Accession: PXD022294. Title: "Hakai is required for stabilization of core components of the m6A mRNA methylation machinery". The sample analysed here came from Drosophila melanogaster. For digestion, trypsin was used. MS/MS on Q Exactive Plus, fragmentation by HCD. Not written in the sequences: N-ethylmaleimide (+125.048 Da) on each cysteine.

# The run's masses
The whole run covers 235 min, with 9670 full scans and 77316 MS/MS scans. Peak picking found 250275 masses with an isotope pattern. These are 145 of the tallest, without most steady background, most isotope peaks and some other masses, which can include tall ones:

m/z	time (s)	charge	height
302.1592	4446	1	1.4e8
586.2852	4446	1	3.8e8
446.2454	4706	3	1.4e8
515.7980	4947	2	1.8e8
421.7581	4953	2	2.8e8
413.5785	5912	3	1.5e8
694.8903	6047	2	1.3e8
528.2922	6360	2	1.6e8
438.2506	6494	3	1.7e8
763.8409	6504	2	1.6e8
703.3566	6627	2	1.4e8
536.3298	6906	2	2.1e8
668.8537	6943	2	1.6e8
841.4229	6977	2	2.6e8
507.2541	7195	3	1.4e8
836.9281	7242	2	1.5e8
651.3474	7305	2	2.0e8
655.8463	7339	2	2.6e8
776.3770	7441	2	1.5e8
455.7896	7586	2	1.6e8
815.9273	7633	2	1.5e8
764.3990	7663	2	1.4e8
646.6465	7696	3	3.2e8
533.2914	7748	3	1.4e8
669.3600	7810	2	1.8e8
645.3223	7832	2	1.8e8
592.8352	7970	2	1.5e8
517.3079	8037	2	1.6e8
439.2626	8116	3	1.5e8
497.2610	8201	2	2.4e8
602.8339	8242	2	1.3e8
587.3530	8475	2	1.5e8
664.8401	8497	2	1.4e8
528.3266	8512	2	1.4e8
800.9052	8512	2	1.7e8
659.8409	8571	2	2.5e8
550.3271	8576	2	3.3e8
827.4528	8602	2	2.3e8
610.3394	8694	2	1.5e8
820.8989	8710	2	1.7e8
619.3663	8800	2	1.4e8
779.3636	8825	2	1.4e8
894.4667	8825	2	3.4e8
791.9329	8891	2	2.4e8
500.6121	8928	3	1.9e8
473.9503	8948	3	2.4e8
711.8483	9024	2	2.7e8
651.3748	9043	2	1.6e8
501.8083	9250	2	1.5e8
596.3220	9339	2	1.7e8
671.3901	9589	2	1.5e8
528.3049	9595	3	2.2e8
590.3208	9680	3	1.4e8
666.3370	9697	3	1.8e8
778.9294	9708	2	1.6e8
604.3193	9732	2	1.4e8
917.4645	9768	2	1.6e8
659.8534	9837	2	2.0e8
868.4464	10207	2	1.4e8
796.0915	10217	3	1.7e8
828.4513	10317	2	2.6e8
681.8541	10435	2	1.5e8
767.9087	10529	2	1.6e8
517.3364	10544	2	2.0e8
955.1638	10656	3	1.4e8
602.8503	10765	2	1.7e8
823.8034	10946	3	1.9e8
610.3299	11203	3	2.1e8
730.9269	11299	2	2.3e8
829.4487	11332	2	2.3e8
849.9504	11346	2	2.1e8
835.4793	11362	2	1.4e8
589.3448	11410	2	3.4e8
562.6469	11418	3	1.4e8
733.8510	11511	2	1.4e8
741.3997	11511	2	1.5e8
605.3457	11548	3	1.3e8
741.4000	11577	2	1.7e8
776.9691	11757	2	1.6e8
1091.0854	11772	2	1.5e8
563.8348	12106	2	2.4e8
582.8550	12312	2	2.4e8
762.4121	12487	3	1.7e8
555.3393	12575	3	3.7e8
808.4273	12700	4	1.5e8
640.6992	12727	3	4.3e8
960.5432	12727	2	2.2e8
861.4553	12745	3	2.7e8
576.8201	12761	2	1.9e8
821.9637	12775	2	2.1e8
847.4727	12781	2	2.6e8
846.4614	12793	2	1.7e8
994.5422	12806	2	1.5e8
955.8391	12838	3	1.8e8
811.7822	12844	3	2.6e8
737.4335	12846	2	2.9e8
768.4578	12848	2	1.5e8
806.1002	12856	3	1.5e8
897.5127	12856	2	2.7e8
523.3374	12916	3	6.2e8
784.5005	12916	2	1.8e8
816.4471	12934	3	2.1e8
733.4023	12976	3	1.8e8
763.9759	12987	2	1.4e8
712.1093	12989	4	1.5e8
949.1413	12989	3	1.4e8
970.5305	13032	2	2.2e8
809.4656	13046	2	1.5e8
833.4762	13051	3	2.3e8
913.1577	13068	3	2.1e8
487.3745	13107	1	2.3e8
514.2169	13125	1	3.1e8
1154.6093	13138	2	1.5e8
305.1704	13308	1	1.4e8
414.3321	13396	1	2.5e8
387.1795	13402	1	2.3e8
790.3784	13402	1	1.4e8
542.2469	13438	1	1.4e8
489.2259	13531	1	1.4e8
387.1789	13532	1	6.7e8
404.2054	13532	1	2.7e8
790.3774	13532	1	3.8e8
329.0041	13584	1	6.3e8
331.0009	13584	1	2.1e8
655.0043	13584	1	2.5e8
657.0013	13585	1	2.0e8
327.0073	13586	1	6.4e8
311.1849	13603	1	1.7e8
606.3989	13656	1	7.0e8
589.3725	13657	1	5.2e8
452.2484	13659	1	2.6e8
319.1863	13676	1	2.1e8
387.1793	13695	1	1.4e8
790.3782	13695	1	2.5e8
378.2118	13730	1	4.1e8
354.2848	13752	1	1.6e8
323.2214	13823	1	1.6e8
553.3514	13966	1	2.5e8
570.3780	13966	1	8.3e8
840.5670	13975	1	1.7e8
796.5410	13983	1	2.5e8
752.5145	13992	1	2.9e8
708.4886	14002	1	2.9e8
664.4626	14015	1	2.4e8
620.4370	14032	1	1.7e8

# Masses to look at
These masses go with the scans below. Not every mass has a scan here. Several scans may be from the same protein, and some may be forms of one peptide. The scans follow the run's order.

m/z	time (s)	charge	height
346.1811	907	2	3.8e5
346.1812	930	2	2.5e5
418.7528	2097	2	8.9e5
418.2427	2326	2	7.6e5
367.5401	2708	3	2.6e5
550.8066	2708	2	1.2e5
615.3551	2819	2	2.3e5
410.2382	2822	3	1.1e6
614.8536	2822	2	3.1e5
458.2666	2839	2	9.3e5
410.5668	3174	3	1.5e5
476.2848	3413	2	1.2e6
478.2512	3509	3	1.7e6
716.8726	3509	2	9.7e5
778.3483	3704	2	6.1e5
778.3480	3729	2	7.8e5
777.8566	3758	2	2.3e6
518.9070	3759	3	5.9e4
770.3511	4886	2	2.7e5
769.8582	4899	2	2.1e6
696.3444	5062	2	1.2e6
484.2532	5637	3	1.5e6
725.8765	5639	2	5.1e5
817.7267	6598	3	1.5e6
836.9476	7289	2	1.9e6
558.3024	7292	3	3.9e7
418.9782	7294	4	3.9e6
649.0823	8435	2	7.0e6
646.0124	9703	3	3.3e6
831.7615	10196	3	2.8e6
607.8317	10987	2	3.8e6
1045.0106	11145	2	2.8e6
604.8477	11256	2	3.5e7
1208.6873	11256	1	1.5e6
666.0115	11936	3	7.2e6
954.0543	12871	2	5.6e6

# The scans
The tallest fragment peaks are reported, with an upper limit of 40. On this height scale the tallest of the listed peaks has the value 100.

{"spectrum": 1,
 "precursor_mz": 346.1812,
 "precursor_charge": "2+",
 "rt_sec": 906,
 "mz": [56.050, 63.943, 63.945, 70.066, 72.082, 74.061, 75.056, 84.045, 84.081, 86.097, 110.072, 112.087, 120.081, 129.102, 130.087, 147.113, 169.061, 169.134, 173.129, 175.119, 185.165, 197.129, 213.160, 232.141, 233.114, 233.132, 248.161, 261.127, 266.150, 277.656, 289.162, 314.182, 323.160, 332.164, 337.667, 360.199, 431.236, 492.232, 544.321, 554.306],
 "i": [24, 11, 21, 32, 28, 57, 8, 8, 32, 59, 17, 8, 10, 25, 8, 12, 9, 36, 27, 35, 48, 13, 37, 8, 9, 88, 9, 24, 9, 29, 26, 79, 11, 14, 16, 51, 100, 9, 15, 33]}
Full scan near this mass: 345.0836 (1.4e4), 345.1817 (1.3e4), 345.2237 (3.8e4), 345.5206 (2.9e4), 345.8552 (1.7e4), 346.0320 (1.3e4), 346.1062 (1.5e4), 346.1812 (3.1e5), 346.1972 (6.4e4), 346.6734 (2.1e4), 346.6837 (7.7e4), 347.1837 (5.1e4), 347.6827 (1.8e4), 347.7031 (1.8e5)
Top candidate: M[Oxidation]LAAGGR, probability 99%
Assigned peaks:
mz,ion
86.097,imm L/I
112.087,imm R-NH3
175.119,y1
197.129,b2-CH4SO
232.141,y2
233.132,a2
261.127,b2
289.162,y3
314.182,p-CH4SO²⁺
332.164,b3
337.667,p-NH3²⁺
360.199,y4
431.236,y5
544.321,y6

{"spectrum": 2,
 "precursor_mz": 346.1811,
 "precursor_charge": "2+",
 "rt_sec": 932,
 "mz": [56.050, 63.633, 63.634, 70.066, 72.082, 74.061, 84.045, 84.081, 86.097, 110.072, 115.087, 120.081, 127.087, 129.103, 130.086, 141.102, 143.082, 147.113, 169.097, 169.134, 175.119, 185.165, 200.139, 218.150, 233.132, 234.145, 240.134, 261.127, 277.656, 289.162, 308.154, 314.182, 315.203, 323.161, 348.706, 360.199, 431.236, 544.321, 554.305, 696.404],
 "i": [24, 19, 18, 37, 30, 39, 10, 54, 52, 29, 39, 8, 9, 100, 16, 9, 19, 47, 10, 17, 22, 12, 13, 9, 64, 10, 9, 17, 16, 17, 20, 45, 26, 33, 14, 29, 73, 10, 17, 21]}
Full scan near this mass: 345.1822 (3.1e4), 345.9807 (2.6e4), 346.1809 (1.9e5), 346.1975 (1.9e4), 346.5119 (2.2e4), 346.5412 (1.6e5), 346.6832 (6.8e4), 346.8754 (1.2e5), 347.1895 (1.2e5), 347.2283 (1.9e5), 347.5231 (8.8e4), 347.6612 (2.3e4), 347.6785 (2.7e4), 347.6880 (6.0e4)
The same precursor as scan 1 and at about the same time. Shared peaks include scan 1's b2, y1, y3, y4, y5 and y6.
Top candidate: M[Oxidation]LAAGGR, probability 99%
Assigned peaks:
mz,ion
86.097,imm L/I
175.119,y1
233.132,a2
261.127,b2
289.162,y3
314.182,p-CH4SO²⁺
360.199,y4
431.236,y5
544.321,y6

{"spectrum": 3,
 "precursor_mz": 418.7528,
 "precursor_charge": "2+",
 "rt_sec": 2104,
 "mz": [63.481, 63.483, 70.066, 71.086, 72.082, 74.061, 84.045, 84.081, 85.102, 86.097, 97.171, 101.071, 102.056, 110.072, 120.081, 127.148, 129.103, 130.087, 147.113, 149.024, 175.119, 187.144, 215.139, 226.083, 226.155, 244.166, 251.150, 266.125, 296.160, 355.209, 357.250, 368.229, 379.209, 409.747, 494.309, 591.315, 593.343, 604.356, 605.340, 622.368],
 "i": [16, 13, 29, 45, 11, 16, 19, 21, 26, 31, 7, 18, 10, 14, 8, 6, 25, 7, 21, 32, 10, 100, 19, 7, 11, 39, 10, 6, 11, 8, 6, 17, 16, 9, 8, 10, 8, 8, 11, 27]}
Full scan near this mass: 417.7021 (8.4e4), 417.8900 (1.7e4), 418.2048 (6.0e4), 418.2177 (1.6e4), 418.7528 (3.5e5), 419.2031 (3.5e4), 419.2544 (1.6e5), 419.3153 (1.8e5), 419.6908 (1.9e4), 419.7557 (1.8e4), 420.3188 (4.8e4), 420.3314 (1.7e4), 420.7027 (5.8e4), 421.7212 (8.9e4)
Top candidate: TLQHLPK, probability 99%
Assigned peaks:
mz,ion
70.066,imm P
74.061,a1
84.045,imm Q-NH3
84.081,imm K-NH3
86.097,imm L/I
101.071,imm Q
110.072,imm H
129.103,y1-H2O
130.087,y1-NH3
147.113,y1
187.144,a2
215.139,b2
226.155,y2-H2O
244.166,y2
251.150,internal HL
266.125,internal QH
357.250,y3
368.229,y6²⁺
379.209,internal LQH
409.747,p-H2O²⁺
494.309,y4
593.343,b5
605.340,y5-NH3
622.368,y5

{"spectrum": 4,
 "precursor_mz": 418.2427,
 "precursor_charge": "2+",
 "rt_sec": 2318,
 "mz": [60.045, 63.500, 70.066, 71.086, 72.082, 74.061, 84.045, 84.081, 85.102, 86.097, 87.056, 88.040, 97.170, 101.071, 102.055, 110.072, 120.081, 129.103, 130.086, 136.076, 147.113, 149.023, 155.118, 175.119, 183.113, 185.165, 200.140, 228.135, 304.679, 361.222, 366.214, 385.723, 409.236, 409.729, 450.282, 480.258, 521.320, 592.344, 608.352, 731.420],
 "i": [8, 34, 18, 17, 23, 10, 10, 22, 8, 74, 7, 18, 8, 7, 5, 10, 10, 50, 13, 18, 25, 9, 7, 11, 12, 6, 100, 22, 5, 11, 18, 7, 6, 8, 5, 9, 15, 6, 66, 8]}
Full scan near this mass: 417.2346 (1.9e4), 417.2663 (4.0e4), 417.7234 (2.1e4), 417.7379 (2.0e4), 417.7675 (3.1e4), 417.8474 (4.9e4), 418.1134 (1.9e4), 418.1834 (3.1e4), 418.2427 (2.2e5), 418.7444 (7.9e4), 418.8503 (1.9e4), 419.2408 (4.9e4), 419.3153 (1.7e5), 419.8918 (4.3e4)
Top candidate: NLSAFRK, probability 99%
Assigned peaks:
mz,ion
60.045,imm S
84.081,imm K-NH3
86.097,imm L/I
87.056,a1
120.081,imm F
129.103,y1-H2O
130.086,y1-NH3
147.113,y1
200.140,a2
228.135,b2
304.679,y5²⁺
361.222,y6²⁺
409.236,p-H2O²⁺
409.729,p-NH3²⁺
450.282,y3
521.320,y4
608.352,y5

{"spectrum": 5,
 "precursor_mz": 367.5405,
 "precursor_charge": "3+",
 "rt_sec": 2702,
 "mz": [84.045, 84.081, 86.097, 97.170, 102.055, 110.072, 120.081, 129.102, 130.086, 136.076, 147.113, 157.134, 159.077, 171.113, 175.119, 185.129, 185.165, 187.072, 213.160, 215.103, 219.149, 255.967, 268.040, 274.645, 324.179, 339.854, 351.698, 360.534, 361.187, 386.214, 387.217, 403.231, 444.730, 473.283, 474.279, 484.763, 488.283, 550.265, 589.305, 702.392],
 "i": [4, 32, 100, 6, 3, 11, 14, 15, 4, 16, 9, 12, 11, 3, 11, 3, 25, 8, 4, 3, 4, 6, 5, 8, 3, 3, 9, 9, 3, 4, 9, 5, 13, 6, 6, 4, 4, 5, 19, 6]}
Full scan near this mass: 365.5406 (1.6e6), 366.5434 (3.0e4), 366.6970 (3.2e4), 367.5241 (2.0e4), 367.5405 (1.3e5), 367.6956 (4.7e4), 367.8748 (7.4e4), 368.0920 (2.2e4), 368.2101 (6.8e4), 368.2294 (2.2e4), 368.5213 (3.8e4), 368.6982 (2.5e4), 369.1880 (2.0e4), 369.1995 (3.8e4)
Top candidate: LVDAIDNGKR, probability 99%
Assigned peaks:
mz,ion
84.081,imm K-NH3
86.097,imm L/I
157.134,internal AI-CO
159.077,internal DA-CO
175.119,y1
185.129,internal AI
185.165,a2
187.072,internal DA
213.160,b2
215.103,internal VD
351.698,y6²⁺
387.217,y7²⁺
444.730,y8²⁺
474.279,y4
589.305,y5
702.392,y6

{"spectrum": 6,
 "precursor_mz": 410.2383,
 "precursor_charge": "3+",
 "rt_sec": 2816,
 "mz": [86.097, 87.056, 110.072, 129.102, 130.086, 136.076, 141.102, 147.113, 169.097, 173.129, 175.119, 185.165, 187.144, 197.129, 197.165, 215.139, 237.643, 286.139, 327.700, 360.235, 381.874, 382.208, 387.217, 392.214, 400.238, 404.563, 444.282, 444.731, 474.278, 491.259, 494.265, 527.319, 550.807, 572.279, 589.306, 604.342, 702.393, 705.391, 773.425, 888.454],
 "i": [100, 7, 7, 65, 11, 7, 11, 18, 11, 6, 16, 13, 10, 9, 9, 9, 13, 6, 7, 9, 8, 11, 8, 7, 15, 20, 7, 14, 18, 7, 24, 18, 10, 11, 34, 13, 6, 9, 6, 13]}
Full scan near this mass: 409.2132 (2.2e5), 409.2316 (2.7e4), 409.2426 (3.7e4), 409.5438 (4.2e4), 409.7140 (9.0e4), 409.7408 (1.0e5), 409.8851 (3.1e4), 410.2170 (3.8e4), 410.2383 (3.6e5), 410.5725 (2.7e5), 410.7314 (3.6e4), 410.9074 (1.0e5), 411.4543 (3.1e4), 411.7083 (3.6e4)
Relative to scan 5, the neutral mass is about 128.09 Da heavier. Recurring here: scan 5's y1, y4, y5, y6, y7²⁺ and y8²⁺.
Top candidate: KLVDAIDNGKR, probability 99%
Assigned peaks:
mz,ion
86.097,imm L/I
87.056,imm N
175.119,y1
237.643,y4²⁺
286.139,internal VDA
360.235,y3
387.217,y7²⁺
404.563,p-NH3³⁺
444.731,y8²⁺
474.278,y4
494.265,y9²⁺
527.319,b5
550.807,y10²⁺
572.279,y5-NH3
589.306,y5
702.393,y6
773.425,y7
888.454,y8

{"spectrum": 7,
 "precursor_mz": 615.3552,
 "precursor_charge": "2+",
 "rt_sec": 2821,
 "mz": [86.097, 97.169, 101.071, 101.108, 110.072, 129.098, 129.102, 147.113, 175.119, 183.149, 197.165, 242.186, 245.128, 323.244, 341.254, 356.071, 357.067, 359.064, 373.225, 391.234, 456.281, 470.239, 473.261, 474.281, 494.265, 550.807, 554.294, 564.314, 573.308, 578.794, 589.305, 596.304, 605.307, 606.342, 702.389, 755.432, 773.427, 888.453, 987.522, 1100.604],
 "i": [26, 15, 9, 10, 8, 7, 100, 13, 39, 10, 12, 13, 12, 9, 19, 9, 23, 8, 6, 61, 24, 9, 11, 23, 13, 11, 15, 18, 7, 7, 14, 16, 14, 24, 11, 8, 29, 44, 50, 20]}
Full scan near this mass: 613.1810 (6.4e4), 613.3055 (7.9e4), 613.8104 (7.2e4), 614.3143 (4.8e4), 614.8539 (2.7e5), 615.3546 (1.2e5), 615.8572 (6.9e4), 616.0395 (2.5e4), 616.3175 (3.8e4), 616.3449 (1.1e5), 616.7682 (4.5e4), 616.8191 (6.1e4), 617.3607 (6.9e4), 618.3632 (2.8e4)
Top candidate: KLVDAIDNGKR with an M+1 precursor, probability 99%
Assigned peaks:
mz,ion
86.097,imm L/I
101.108,a1
175.119,y1
242.186,b2
323.244,b3-H2O
341.254,b3
456.281,b4
474.281,y4
494.265,y9²⁺
550.807,y10²⁺
589.305,y5
606.342,p-NH3²⁺
702.389,y6
755.432,b7
773.427,y7
888.453,y8
987.522,y9
1100.604,y10

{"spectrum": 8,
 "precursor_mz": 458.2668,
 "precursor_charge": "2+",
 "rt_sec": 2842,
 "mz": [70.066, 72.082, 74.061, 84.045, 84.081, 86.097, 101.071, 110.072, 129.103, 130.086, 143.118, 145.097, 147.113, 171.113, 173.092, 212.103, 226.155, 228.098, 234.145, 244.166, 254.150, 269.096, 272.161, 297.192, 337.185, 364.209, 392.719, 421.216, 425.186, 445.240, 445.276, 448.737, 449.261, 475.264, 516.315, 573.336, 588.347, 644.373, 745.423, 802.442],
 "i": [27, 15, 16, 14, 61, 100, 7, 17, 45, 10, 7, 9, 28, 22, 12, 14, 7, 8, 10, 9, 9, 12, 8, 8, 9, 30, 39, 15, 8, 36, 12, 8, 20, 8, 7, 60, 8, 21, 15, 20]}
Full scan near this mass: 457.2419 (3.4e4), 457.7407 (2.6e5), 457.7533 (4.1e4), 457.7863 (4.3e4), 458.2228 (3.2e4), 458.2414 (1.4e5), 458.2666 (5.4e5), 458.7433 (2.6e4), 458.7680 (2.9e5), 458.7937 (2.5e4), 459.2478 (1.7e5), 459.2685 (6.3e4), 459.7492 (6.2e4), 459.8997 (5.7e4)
Top candidate: LGTAGAGQLK, probability 99%
Assigned peaks:
mz,ion
74.061,imm T
84.045,imm Q-NH3
84.081,imm K-NH3
86.097,imm L/I
101.071,imm Q
129.103,y1-H2O
130.086,y1-NH3
143.118,a2
145.097,internal TA-CO
147.113,y1
171.113,b2
173.092,internal TA
244.166,a3
254.150,b3-H2O
272.161,b3
364.209,y8-H2O²⁺
392.719,y9-H2O²⁺
445.276,y4
449.261,p-H2O²⁺
516.315,y5
573.336,y6
644.373,y7
745.423,y8
802.442,y9

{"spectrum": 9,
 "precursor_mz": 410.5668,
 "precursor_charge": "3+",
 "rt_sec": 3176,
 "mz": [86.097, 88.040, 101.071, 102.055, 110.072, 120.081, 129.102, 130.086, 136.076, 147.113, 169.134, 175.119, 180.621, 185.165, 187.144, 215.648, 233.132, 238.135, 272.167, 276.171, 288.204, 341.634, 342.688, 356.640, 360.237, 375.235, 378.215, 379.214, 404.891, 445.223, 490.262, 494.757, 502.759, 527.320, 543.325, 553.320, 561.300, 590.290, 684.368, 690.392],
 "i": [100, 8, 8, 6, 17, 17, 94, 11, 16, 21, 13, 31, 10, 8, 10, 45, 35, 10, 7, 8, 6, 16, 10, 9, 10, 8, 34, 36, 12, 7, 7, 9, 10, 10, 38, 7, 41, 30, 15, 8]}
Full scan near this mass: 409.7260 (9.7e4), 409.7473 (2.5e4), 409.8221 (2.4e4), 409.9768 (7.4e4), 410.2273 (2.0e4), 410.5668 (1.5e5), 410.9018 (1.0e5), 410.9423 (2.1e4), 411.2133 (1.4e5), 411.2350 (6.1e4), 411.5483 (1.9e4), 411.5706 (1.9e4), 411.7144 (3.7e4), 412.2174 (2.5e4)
Against scan 6, the neutral mass is about 0.99 Da heavier. The peaks in common include that scan's b5, y1 and y3. Shifted by that mass, divided by the ion's charge: scan 6's y4²⁺ to 238.135, y5 to 590.290, y8²⁺ to 445.223, y9²⁺ to 494.757.
Top candidate: KLVDAIDN[Deamidated]GKR, probability 99%
Assigned peaks:
mz,ion
86.097,imm L/I
88.040,imm D
175.119,y1
180.621,y3²⁺
238.135,y4²⁺
360.237,y3
378.215,b7²⁺
404.891,p-NH3³⁺
445.223,y8²⁺
494.757,y9²⁺
527.320,b5
590.290,y5

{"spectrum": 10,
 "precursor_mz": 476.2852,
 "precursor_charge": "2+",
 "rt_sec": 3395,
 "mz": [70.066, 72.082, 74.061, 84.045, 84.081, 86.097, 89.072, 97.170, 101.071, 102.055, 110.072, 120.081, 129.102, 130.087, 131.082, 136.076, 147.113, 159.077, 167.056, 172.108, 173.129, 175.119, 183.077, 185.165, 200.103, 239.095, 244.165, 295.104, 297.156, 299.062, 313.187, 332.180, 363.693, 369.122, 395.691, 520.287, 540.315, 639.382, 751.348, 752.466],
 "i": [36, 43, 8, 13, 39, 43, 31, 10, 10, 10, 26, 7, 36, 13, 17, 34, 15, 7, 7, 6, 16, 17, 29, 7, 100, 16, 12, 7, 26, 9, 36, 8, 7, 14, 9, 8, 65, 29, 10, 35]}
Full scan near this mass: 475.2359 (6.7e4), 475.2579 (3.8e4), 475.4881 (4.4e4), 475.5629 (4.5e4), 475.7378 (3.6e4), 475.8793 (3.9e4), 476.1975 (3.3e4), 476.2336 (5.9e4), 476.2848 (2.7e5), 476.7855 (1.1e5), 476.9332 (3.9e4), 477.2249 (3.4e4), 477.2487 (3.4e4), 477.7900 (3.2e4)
Top candidate: AQIVPAQPK, probability 99%
Assigned peaks:
mz,ion
70.066,imm P
72.082,imm V
84.045,imm Q-NH3
84.081,imm K-NH3
86.097,imm L/I
101.071,imm Q
129.102,y1-H2O
130.087,y1-NH3
147.113,y1
172.108,a2
183.077,b2-NH3
200.103,b2
244.165,y2
297.156,internal PAQ
313.187,b3
540.315,y5
639.382,y6
752.466,y7

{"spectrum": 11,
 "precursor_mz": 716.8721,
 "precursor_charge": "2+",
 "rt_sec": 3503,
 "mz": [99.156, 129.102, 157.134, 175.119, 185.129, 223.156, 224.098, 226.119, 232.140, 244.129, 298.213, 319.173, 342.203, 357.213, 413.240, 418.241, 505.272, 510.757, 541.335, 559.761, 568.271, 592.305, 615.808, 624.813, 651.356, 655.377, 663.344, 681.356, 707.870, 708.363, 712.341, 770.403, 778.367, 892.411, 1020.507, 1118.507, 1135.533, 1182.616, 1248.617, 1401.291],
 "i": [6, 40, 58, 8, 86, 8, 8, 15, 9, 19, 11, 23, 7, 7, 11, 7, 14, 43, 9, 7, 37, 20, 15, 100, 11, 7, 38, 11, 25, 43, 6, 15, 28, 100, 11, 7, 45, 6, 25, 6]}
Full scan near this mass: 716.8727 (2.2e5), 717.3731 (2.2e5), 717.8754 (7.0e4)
Top candidate: AILDKNDASSVSGR, probability 99%
Assigned peaks:
mz,ion
157.134,a2
175.119,y1
185.129,b2
232.140,y2
244.129,internal DK
298.213,b3
319.173,y3
342.203,internal ILD
357.213,internal LDK
413.240,b4
418.241,y4
505.272,y5
510.757,y10²⁺
541.335,b5
559.761,y11-NH3²⁺
568.271,y11²⁺
592.305,y6
615.808,y12-H2O²⁺
624.813,y12²⁺
655.377,b6
663.344,y7
681.356,y13²⁺
707.870,p-H2O²⁺
708.363,p-NH3²⁺
770.403,b7
778.367,y8
892.411,y9
1020.507,y10
1118.507,y11-NH3
1135.533,y11
1248.617,y12

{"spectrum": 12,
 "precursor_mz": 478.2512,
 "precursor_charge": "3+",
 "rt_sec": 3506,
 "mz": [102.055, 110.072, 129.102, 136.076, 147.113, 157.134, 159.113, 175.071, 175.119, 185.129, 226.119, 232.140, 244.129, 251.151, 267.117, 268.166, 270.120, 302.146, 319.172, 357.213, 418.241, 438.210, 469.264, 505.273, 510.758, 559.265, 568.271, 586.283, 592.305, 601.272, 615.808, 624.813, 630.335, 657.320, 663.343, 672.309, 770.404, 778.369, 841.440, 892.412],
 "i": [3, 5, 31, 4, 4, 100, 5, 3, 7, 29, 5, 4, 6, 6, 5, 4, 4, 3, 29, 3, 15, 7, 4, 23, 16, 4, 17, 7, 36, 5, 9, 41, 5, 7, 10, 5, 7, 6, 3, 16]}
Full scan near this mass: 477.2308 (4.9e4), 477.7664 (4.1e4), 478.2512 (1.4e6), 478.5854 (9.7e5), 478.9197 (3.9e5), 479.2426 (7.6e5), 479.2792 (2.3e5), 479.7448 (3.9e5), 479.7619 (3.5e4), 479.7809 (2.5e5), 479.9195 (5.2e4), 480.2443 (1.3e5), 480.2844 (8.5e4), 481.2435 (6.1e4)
Same neutral mass as scan 11, at another charge and at about the same time. The peaks in common include scan 11's y5, y6, y7, y8, y9, y10²⁺, y11²⁺ and y12²⁺.
Top candidate: AILDKNDASSVSGR, probability 99%
Assigned peaks:
mz,ion
157.134,a2
175.071,internal SS
175.119,y1
185.129,b2
232.140,y2
244.129,internal DK
302.146,y3-NH3
319.172,y3
418.241,y4
505.273,y5
510.758,y10²⁺
559.265,y11-H2O²⁺
568.271,y11²⁺
592.305,y6
615.808,y12-H2O²⁺
624.813,y12²⁺
663.343,y7
770.404,b7
778.369,y8
841.440,b8
892.412,y9
Likely interfering peptide: ATIAYPAHN (2+), giving y2 270.120, b4 357.213, y4 438.210, y5 601.272, y6 672.309

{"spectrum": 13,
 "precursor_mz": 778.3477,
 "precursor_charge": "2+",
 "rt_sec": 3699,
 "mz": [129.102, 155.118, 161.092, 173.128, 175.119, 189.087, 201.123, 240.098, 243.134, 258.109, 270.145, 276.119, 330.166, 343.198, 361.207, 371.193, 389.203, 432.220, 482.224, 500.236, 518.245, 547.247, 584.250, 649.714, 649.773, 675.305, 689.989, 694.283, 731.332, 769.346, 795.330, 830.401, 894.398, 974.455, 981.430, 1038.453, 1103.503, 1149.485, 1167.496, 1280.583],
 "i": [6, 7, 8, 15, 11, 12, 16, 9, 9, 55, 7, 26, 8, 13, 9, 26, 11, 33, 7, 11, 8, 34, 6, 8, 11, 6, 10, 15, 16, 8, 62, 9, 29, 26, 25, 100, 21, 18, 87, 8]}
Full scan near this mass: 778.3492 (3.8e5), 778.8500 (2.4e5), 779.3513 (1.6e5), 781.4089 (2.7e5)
Top candidate: TSSIEGSVTM[Oxidation]N[Deamidated]GAER, probability 99%
Assigned peaks:
mz,ion
161.092,a2
173.128,internal SI-CO
175.119,y1
189.087,b2
201.123,internal SI
243.134,internal IE
258.109,b3-H2O
276.119,b3
330.166,internal SIE
361.207,a4
371.193,b4-H2O
389.203,b4
432.220,y4
500.236,b5-H2O
518.245,b5
547.247,y5
584.250,y11²⁺
675.305,y13-H2O²⁺
694.283,y6
731.332,y7-CH4SO
769.346,p-H2O²⁺
795.330,y7
830.401,y8-CH4SO
894.398,y8
974.455,y10-CH4SO
981.430,y9
1038.453,y10
1103.503,y11-CH4SO
1149.485,y11-H2O
1167.496,y11
1280.583,y12

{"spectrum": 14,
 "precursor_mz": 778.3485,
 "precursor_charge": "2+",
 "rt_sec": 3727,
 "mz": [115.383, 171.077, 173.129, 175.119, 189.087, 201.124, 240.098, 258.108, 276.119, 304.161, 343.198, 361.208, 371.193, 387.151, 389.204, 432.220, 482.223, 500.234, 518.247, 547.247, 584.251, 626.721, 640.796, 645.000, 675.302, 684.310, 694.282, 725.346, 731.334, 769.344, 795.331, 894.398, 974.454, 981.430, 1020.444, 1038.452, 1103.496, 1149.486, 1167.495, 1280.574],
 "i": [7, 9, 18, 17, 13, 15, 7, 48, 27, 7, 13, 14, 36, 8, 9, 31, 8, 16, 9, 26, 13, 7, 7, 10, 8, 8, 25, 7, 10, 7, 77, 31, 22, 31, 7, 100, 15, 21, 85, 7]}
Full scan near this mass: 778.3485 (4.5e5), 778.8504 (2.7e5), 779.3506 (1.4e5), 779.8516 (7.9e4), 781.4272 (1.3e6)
Same precursor as scan 13 and at about the same time. Shared peaks include scan 13's y6, y7, y8, y9, y10, y11, y11²⁺ and y12.
Top candidate: TSSIEGSVTM[Oxidation]N[Deamidated]GAER, probability 99%
Assigned peaks:
mz,ion
171.077,b2-H2O
173.129,internal SI-CO
175.119,y1
189.087,b2
201.124,internal SI
258.108,b3-H2O
276.119,b3
304.161,y2
361.208,a4
371.193,b4-H2O
389.204,b4
432.220,y4
500.234,b5-H2O
518.247,b5
547.247,y5
584.251,y11²⁺
640.796,y12²⁺
675.302,y13-H2O²⁺
684.310,y13²⁺
694.282,y6
731.334,y7-CH4SO
769.344,p-H2O²⁺
795.331,y7
894.398,y8
974.454,y10-CH4SO
981.430,y9
1020.444,y10-H2O
1038.452,y10
1103.496,y11-CH4SO
1149.486,y11-H2O
1167.495,y11
1280.574,y12

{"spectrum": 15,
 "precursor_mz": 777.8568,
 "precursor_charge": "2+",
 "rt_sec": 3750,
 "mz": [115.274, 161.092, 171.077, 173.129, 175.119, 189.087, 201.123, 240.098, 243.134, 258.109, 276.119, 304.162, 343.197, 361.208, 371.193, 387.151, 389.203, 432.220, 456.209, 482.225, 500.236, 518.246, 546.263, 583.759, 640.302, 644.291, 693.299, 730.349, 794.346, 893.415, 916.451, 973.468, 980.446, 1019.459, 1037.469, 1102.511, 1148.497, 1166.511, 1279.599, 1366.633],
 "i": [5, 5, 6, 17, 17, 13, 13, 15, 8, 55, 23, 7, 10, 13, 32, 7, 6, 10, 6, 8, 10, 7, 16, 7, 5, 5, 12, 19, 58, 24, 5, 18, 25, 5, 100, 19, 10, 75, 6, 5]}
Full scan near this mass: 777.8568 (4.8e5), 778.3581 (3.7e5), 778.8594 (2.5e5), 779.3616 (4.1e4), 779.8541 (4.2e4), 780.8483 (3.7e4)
Against scan 13, this peptide measures about 0.98 Da lighter. The peaks in common include that scan's b2, b3, b4, b5, y1 and y4. Shifted by that mass: scan 13's y5 to 546.263, y6 to 693.299, y7 to 794.346, y8 to 893.415, y9 to 980.446.
Top candidate: TSSIEGSVTM[Oxidation]NGAER, probability 99%
Assigned peaks:
mz,ion
161.092,a2
171.077,b2-H2O
173.129,internal SI-CO
175.119,y1
189.087,b2
201.123,internal SI
243.134,internal IE
258.109,b3-H2O
276.119,b3
304.162,y2
361.208,a4
371.193,b4-H2O
389.203,b4
432.220,y4
500.236,b5-H2O
518.246,b5
546.263,y5
583.759,y11²⁺
640.302,y12²⁺
644.291,b7-H2O
693.299,y6
730.349,y7-CH4SO
794.346,y7
893.415,y8
916.451,y9-CH4SO
973.468,y10-CH4SO
980.446,y9
1019.459,y10-H2O
1037.469,y10
1102.511,y11-CH4SO
1148.497,y11-H2O
1166.511,y11
1279.599,y12
1366.633,y13

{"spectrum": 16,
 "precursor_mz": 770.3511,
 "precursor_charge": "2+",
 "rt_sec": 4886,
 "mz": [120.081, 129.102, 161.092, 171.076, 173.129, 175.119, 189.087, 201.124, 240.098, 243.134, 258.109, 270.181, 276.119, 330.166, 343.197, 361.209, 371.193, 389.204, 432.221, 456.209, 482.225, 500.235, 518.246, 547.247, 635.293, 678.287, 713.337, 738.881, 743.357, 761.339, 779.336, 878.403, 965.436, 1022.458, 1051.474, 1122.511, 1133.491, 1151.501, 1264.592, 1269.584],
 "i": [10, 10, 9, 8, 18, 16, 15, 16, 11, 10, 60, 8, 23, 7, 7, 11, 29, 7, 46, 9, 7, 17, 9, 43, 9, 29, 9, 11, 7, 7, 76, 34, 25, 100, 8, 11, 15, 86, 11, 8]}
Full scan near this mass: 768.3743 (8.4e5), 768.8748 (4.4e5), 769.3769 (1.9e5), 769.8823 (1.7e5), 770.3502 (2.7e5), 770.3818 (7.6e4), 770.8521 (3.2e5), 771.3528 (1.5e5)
Relative to scan 13, the neutral mass is about 15.99 Da lighter. Shared peaks include scan 13's b2, b3, b4, b5, y1, y4 and y5. Shifted by that mass: that scan's y6 to 678.287, y7 to 779.336, y8 to 878.403, y9 to 965.436, y10 to 1022.458.
Top candidate: TSSIEGSVTMN[Deamidated]GAER, probability 99%
Assigned peaks:
mz,ion
161.092,a2
171.076,b2-H2O
173.129,internal SI-CO
175.119,y1
189.087,b2
201.124,internal SI
243.134,internal IE
258.109,b3-H2O
276.119,b3
330.166,internal SIE
361.209,a4
371.193,b4-H2O
389.204,b4
432.221,y4
500.235,b5-H2O
518.246,b5
547.247,y5
678.287,y6
743.357,b8-H2O
779.336,y7
878.403,y8
965.436,y9
1022.458,y10
1133.491,y11-H2O
1151.501,y11
1264.592,y12

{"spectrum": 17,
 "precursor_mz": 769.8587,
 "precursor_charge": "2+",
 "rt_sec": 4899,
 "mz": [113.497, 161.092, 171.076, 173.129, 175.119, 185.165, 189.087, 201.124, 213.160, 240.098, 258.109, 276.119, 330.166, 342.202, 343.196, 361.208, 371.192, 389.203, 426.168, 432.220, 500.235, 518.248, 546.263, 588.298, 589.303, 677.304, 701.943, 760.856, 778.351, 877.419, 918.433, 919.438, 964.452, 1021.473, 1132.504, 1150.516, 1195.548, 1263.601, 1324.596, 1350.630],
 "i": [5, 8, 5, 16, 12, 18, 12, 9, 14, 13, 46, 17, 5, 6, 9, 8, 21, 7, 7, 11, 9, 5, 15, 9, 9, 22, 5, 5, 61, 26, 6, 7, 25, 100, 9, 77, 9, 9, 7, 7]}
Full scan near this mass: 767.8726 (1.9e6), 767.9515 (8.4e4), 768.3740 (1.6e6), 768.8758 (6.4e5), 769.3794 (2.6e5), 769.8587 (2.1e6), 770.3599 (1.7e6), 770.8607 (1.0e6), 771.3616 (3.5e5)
Compared with scan 16, this peptide measures about 0.98 Da lighter. Shared peaks include scan 16's b2, b3, b4, b5, y1 and y4. Shifted by that mass: that scan's y5 to 546.263, y6 to 677.304, y7 to 778.351, y8 to 877.419, y9 to 964.452.
Top candidate: TSSIEGSVTMNGAER, probability 99%
Assigned peaks:
mz,ion
161.092,a2
171.076,b2-H2O
173.129,internal SI-CO
175.119,y1
189.087,b2
201.124,internal SI
258.109,b3-H2O
276.119,b3
330.166,internal SIE
361.208,a4
371.192,b4-H2O
389.203,b4
432.220,y4
500.235,b5-H2O
518.248,b5
546.263,y5
677.304,y6
760.856,p-H2O²⁺
778.351,y7
877.419,y8
964.452,y9
1021.473,y10
1132.504,y11-H2O
1150.516,y11
1263.601,y12
1350.630,y13

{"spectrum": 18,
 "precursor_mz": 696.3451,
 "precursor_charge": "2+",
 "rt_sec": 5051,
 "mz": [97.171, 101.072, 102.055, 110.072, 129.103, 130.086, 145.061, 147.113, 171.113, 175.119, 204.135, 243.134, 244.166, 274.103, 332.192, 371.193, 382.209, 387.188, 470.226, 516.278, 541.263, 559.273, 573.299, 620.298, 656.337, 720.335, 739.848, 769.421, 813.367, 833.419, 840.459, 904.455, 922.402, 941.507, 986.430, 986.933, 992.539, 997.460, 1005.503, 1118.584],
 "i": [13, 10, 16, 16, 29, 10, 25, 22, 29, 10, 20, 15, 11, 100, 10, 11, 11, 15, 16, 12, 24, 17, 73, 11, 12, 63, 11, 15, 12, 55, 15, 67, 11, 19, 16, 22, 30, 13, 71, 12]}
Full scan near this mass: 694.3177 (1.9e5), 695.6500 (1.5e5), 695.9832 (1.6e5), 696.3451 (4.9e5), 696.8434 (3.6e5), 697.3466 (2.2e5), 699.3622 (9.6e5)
Top candidate: SGELTAIM[Oxidation]GPSGAGK, probability 99%
Assigned peaks:
mz,ion
102.055,imm E
129.103,y1-H2O
130.086,y1-NH3
145.061,b2
147.113,y1
204.135,y2
243.134,internal EL
274.103,b3
332.192,y4
387.188,b4
470.226,b5-H2O
516.278,y6
541.263,b6-H2O
559.273,b6
573.299,y7
656.337,y8-CH4SO
720.335,y8
769.421,y9-CH4SO
833.419,y9
840.459,y10-CH4SO
904.455,y10
941.507,y11-CH4SO
1005.503,y11
1118.584,y12

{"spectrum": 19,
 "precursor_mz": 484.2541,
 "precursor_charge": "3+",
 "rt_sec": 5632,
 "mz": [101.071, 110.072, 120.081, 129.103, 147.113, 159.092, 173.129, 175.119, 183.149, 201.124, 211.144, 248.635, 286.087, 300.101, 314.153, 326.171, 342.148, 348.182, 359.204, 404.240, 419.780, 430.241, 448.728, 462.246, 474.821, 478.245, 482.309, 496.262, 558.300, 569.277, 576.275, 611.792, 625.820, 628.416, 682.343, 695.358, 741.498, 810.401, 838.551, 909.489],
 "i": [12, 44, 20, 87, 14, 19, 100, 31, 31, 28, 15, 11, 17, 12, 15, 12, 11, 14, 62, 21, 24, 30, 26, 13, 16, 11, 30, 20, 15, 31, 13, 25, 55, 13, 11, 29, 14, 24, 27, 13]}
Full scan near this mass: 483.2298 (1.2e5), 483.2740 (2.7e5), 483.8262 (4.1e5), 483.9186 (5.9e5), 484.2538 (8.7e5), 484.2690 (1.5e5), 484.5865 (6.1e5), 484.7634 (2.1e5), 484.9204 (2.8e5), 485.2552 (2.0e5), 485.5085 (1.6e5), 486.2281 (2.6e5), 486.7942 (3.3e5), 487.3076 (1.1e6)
Top candidate: TVICTIHQPSAR, probability 99%
Assigned peaks:
mz,ion
101.071,imm Q
110.072,imm H
173.129,a2
175.119,y1
201.124,b2
348.182,y6²⁺
430.241,y4
558.300,y5
569.277,y9²⁺
625.820,y10²⁺
695.358,y6
909.489,y8

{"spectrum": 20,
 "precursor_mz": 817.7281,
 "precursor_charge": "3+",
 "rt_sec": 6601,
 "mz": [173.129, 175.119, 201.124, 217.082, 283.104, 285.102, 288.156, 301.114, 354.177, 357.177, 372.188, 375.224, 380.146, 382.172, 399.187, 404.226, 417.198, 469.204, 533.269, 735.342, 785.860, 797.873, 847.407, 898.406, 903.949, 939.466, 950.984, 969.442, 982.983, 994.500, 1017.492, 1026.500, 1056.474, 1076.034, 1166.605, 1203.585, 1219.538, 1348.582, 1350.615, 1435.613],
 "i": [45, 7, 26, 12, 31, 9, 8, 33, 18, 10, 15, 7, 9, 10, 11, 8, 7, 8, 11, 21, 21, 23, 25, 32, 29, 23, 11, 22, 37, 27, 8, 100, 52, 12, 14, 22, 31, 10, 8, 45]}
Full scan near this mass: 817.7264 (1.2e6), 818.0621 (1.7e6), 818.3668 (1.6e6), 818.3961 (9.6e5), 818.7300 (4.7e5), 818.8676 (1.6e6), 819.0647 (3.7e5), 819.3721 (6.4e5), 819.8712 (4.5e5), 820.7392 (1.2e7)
Top candidate: EGNVSSALVTTNERGDAM[Oxidation]IDVEK, probability 90%
Assigned peaks:
mz,ion
173.129,internal VT-CO
201.124,internal VT
283.104,b3-H2O
301.114,b3
375.224,y3
382.172,b4-H2O
469.204,b5-H2O
797.873,y14²⁺
847.407,y15²⁺
903.949,y16²⁺
939.466,y17²⁺
950.984,y18-CH4SO²⁺
982.983,y18²⁺
994.500,y19-CH4SO²⁺
1017.492,y19-H2O²⁺
1026.500,y19²⁺
1076.034,y20²⁺

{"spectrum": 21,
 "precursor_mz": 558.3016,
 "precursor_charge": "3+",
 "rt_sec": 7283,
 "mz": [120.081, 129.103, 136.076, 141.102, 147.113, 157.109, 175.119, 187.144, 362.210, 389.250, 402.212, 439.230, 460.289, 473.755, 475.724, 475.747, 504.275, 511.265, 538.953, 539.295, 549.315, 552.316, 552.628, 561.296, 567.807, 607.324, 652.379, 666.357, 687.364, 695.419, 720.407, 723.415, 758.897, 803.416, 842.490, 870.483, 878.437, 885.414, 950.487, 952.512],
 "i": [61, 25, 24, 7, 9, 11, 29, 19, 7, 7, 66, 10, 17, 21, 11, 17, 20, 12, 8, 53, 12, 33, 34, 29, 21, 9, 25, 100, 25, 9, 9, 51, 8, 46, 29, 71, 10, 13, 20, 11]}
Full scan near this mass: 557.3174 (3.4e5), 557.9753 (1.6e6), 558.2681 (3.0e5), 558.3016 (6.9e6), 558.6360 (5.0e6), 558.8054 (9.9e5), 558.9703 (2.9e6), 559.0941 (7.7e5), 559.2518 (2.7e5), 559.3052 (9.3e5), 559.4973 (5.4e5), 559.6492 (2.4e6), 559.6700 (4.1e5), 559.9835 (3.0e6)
Top candidate: RPAVDLAFHNLTYR, probability 99%
Assigned peaks:
mz,ion
120.081,imm F
136.076,imm Y
157.109,y1-H2O
175.119,y1
362.210,b7²⁺
402.212,y6²⁺
439.230,y3
475.747,y7²⁺
504.275,b9²⁺
511.265,y8²⁺
539.295,b5
552.316,y4
552.628,p-NH3³⁺
561.296,b10²⁺
567.807,y9²⁺
652.379,b6
666.357,y5
695.419,a7
723.415,b7
758.897,y13²⁺
803.416,y6
842.490,a8
870.483,b8
950.487,y7

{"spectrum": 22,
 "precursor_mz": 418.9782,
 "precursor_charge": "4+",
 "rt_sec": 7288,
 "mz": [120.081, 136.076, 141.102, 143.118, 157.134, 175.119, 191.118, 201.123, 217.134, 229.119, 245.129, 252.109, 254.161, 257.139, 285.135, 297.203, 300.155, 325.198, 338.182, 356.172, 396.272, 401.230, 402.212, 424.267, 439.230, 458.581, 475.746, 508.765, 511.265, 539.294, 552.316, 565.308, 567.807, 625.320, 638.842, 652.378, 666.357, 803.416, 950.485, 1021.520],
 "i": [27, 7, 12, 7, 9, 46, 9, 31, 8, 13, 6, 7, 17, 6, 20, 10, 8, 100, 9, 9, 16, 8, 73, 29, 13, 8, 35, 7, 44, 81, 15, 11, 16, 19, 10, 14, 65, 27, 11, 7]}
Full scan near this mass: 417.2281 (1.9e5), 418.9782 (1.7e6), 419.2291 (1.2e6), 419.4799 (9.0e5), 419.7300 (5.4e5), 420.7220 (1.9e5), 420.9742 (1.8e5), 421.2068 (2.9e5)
Same neutral mass as scan 21, in a different charge state and at about the same time. Shared peaks include that scan's y4, y5, y6, y6²⁺, y7, y7²⁺, y8²⁺ and y9²⁺.
Top candidate: RPAVDLAFHNLTYR, probability 99%
Assigned peaks:
mz,ion
120.081,imm F
136.076,imm Y
175.119,y1
201.123,internal DL-CO
229.119,internal DL
252.109,internal HN
254.161,b2
257.139,internal FH-CO
285.135,internal FH
297.203,a3
300.155,internal DLA
325.198,b3
338.182,y2
356.172,internal AFH
396.272,a4
402.212,y6²⁺
424.267,b4
439.230,y3
475.746,y7²⁺
511.265,y8²⁺
539.294,b5
552.316,y4
567.807,y9²⁺
625.320,y10²⁺
652.378,b6
666.357,y5
803.416,y6
950.485,y7
1021.520,y8

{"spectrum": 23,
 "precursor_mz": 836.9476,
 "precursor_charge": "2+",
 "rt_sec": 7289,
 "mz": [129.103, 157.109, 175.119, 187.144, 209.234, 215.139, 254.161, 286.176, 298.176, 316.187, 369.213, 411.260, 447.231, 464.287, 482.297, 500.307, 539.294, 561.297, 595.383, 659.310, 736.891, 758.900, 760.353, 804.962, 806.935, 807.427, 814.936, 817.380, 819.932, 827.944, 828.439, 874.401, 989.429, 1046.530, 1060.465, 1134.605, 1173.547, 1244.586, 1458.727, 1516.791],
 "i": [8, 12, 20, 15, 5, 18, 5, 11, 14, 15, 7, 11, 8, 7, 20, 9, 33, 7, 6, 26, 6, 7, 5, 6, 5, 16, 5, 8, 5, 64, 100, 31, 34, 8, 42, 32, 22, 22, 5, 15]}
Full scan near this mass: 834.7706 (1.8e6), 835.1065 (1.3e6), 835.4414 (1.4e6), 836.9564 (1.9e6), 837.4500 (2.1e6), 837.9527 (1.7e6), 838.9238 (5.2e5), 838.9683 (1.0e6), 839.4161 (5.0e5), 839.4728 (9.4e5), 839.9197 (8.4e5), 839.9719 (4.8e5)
The same neutral mass as scan 21, in a different charge state and at about the same time. Shared peaks include that scan's b5, b10²⁺, y1 and y13²⁺.
Top candidate: RPAVDLAFHNLTYR, probability 90%
Assigned peaks:
mz,ion
157.109,y1-H2O
175.119,y1
254.161,b2
539.294,b5
561.297,b10²⁺
758.900,y13²⁺
827.944,p-H2O²⁺
828.439,p-NH3²⁺
1134.605,y9
1516.791,y13
Likely interfering peptide: TITIALADGGTPDNTGR (2+), giving b2 215.139, b3 316.187, y4 447.231, b5 500.307, y6 659.310, y8 817.380, y9 874.401, y10 989.429, y11 1060.465, y12 1173.547, y13 1244.586, y15 1458.727

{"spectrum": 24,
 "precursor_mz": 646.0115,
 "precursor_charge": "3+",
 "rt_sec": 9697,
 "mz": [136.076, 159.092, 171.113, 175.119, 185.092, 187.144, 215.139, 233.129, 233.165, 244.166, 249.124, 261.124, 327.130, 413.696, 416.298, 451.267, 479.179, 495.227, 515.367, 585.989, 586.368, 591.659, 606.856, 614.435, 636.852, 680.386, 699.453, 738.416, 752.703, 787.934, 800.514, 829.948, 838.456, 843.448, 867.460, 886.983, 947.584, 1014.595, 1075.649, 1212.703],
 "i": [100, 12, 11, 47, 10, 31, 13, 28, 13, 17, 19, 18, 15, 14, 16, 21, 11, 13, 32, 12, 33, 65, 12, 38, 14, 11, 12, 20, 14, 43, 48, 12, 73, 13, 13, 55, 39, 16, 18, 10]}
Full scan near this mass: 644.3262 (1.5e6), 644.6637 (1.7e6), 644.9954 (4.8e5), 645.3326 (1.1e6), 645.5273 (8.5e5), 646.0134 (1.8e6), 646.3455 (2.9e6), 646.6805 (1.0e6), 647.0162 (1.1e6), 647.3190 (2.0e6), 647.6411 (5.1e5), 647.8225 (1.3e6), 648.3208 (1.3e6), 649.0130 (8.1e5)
Top candidate: YPTSQFHQFWVVLKR, probability 99%
Assigned peaks:
mz,ion
136.076,imm Y
159.092,imm W
175.119,y1
233.129,a2
261.124,b2
416.298,y3
495.227,b8²⁺
515.367,y4
591.659,y14³⁺
606.856,y9²⁺
614.435,y5
680.386,y10²⁺
787.934,y12²⁺
800.514,y6
829.948,y13-NH3²⁺
838.456,y13²⁺
886.983,y14²⁺
947.584,y7
1075.649,y8
1212.703,y9

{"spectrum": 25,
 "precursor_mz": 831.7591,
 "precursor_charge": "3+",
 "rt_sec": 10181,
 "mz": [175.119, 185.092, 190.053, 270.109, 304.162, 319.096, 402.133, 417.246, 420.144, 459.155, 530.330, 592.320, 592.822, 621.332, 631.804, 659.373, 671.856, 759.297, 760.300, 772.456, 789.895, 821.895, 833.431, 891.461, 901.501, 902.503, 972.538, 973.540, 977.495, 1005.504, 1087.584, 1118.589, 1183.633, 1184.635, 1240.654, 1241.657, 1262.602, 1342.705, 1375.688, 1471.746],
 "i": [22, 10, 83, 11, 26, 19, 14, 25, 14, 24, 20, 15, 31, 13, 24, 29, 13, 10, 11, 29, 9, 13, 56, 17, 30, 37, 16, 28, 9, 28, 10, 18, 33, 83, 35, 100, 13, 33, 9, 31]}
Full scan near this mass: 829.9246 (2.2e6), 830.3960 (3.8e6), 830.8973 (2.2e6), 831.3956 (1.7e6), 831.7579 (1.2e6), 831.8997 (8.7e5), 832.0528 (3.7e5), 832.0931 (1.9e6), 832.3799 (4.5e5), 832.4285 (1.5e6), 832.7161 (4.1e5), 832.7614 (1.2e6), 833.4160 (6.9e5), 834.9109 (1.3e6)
Top candidate: KYEDNLTLNNGLLNGM[Oxidation]VNDIVK, probability 60%
Assigned peaks:
mz,ion
631.804,b11²⁺
891.461,y8
977.495,b8
1005.504,y9
1118.589,y10
1262.602,b11
1375.688,b12
1471.746,b13-NH3

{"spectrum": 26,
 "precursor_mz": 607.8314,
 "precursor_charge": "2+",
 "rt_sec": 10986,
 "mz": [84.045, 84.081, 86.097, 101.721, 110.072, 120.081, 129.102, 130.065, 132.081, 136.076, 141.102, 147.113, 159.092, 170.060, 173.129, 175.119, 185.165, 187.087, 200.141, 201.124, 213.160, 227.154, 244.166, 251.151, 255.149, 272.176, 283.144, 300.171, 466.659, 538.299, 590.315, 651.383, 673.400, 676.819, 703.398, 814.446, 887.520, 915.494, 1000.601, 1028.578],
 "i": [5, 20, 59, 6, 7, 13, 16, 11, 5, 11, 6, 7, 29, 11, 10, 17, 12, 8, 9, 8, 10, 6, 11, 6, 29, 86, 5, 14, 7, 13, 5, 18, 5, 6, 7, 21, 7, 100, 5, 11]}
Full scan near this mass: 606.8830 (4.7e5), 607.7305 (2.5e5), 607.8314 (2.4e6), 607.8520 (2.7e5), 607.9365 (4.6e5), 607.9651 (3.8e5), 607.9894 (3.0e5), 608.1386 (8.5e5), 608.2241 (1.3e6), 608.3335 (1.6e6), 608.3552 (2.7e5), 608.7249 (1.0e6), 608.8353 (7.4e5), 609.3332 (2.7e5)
Top candidate: WITYLSYIR, probability 99%
Assigned peaks:
mz,ion
86.097,imm L/I
136.076,imm Y
159.092,imm W
173.129,internal LS-CO
175.119,y1
201.124,internal LS
272.176,a2
300.171,b2
538.299,y4
651.383,y5
814.446,y6
915.494,y7
1028.578,y8

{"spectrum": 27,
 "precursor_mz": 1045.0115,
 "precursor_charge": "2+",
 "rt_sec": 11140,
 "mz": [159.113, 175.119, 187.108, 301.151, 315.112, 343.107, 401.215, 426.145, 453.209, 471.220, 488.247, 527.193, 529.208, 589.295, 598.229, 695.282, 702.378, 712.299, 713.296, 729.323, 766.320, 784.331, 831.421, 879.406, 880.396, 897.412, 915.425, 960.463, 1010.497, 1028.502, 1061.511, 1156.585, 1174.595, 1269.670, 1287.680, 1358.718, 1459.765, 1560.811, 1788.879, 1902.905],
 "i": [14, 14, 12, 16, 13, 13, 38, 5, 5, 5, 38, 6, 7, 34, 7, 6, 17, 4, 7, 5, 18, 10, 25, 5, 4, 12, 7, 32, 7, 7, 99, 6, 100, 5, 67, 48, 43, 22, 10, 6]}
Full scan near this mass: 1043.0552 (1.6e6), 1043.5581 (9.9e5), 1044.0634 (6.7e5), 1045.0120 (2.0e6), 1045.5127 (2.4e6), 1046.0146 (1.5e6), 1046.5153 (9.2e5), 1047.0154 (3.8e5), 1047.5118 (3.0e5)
Top candidate: SVNCTTALLTEEITSPER, probability 99%
Assigned peaks:
mz,ion
159.113,a2
175.119,y1
187.108,b2
301.151,b3
315.112,internal NC-CO
343.107,internal NC
401.215,y3
471.220,y4-NH3
488.247,y4
529.208,b4
589.295,y5
702.378,y6
713.296,b6-H2O
784.331,b7-H2O
831.421,y7
897.412,b8-H2O
915.425,b8
960.463,y8
1010.497,b9-H2O
1028.502,b9
1061.511,y9
1156.585,y10-H2O
1174.595,y10
1269.670,y11-H2O
1287.680,y11
1358.718,y12
1459.765,y13
1560.811,y14
1788.879,y15
1902.905,y16

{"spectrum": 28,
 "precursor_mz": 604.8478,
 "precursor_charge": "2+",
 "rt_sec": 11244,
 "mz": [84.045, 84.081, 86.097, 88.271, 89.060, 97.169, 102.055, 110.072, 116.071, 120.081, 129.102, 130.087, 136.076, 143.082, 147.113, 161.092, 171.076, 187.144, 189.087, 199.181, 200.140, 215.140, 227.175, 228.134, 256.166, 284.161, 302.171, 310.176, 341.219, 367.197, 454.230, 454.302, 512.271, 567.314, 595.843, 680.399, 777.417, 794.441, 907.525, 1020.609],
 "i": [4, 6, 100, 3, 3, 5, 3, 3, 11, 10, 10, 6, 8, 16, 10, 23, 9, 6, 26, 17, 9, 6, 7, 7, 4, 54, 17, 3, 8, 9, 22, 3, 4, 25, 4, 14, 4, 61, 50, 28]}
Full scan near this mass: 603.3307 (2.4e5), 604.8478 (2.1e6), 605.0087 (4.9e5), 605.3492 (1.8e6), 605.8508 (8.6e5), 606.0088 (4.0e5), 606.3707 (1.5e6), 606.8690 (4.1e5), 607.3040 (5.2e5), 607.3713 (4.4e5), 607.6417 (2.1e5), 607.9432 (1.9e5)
Top candidate: STLLNILSGYK, probability 99%
Assigned peaks:
mz,ion
84.081,imm K-NH3
86.097,imm L/I
129.102,y1-H2O
130.087,y1-NH3
136.076,imm Y
147.113,y1
161.092,a2
171.076,b2-H2O
187.144,internal TL-CO
189.087,b2
199.181,internal LL-CO
200.140,internal LN-CO
215.140,internal TL
227.175,internal LL
228.134,internal LN
284.161,y5²⁺
302.171,b3
310.176,y2
341.219,internal LLN
367.197,y3
454.230,y4
454.302,internal LLNI
512.271,b5-NH3
567.314,y5
595.843,p-H2O²⁺
680.399,y6
777.417,y7-NH3
794.441,y7
907.525,y8
1020.609,y9

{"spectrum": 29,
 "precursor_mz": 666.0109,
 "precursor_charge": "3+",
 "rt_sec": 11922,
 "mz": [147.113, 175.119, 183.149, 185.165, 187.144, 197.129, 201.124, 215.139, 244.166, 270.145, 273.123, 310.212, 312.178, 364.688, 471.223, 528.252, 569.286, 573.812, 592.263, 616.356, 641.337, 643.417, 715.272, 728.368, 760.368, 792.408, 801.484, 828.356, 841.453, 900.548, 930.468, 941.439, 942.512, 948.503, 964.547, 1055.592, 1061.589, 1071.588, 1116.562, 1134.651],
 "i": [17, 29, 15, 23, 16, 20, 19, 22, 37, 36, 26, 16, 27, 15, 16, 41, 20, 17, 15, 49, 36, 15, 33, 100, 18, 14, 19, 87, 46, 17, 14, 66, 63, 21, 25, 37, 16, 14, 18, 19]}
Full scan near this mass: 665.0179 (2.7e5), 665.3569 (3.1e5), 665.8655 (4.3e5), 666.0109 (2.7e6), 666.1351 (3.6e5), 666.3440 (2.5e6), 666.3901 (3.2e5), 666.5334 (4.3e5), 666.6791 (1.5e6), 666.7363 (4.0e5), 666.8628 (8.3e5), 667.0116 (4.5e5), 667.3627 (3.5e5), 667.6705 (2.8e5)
Top candidate: HSM[Oxidation]IDDILLTLSLSEHR, probability 99%
Assigned peaks:
mz,ion
175.119,y1
187.144,internal LT-CO
197.129,internal LT-H2O
201.124,internal LS
215.139,internal LT
312.178,y2
364.688,y6²⁺
471.223,b8²⁺
528.252,y4
569.286,b10-H2O²⁺
641.337,y5
715.272,b6
728.368,y6
828.356,b7
841.453,y7
941.439,b8
1055.592,y9

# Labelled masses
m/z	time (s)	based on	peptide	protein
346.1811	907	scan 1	M[Oxidation]LAAGGR	Uncharacterized protein, isoform A (Q8IPV3)
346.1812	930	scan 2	M[Oxidation]LAAGGR	Uncharacterized protein, isoform A (Q8IPV3)
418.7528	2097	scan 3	TLQHLPK	Uncharacterized protein, isoform A (Q8IPV3)
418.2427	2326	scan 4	NLSAFRK	Uncharacterized protein, isoform A (Q8IPV3)
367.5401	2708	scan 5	LVDAIDNGKR	Uncharacterized protein, isoform A (Q8IPV3)
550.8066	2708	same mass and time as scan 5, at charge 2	LVDAIDNGKR	Uncharacterized protein, isoform A (Q8IPV3)
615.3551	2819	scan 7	KLVDAIDNGKR with an M+1 precursor	Uncharacterized protein, isoform A (Q8IPV3)
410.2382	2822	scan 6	KLVDAIDNGKR	Uncharacterized protein, isoform A (Q8IPV3)
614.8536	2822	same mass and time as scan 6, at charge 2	KLVDAIDNGKR	Uncharacterized protein, isoform A (Q8IPV3)
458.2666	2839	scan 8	LGTAGAGQLK	Uncharacterized protein, isoform A (Q8IPV3)
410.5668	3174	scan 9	KLVDAIDN[Deamidated]GKR	Uncharacterized protein, isoform A (Q8IPV3)
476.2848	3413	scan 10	AQIVPAQPK	Uncharacterized protein, isoform A (Q8IPV3)
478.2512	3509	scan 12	AILDKNDASSVSGR	Uncharacterized protein, isoform A (Q8IPV3)
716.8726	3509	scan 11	AILDKNDASSVSGR	Uncharacterized protein, isoform A (Q8IPV3)
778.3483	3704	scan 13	TSSIEGSVTM[Oxidation]N[Deamidated]GAER	Uncharacterized protein, isoform A (Q8IPV3)
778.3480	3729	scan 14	TSSIEGSVTM[Oxidation]N[Deamidated]GAER	Uncharacterized protein, isoform A (Q8IPV3)
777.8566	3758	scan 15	TSSIEGSVTM[Oxidation]NGAER	Uncharacterized protein, isoform A (Q8IPV3)
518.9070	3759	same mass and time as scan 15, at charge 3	TSSIEGSVTM[Oxidation]NGAER	Uncharacterized protein, isoform A (Q8IPV3)
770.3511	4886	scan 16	TSSIEGSVTMN[Deamidated]GAER	Uncharacterized protein, isoform A (Q8IPV3)
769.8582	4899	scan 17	TSSIEGSVTMNGAER	Uncharacterized protein, isoform A (Q8IPV3)
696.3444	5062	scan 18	SGELTAIM[Oxidation]GPSGAGK	Uncharacterized protein, isoform A (Q8IPV3)
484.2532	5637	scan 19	TVICTIHQPSAR	Uncharacterized protein, isoform A (Q8IPV3)
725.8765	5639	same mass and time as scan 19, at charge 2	TVICTIHQPSAR	Uncharacterized protein, isoform A (Q8IPV3)
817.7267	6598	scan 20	EGNVSSALVTTNERGDAM[Oxidation]IDVEK	Uncharacterized protein, isoform A (Q8IPV3)
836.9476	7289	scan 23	RPAVDLAFHNLTYR	Uncharacterized protein, isoform A (Q8IPV3)
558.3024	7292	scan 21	RPAVDLAFHNLTYR	Uncharacterized protein, isoform A (Q8IPV3)
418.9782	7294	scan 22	RPAVDLAFHNLTYR	Uncharacterized protein, isoform A (Q8IPV3)
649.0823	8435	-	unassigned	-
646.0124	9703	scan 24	YPTSQFHQFWVVLKR	Uncharacterized protein, isoform A (Q8IPV3)
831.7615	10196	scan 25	KYEDNLTLNNGLLNGM[Oxidation]VNDIVK (uncertain)	Uncharacterized protein, isoform A (Q8IPV3), if the peptide is right
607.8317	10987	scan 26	WITYLSYIR	Uncharacterized protein, isoform A (Q8IPV3)
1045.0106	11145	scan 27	SVNCTTALLTEEITSPER	Uncharacterized protein, isoform A (Q8IPV3)
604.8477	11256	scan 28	STLLNILSGYK	Uncharacterized protein, isoform A (Q8IPV3)
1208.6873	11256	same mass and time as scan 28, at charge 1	STLLNILSGYK	Uncharacterized protein, isoform A (Q8IPV3)
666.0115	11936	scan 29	HSM[Oxidation]IDDILLTLSLSEHR	Uncharacterized protein, isoform A (Q8IPV3)
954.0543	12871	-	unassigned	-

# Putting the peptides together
- Scans 1, 2, 3, 4, 5, 6, 7, 8, 9, 10, 11, 12, 13, 14, 15, 16, 17, 18, 19, 20, 21, 22, 23, 24, 26, 27, 28 and 29: 18 peptides of Uncharacterized protein, isoform A (Dmel\CG3164, Q8IPV3). These scans cover residues 16-55, 77-124, 163-179, 230-248, 308-318, 343-356, 379-434 and 617-625 of its 699 residues. Scan 25 may belong here too.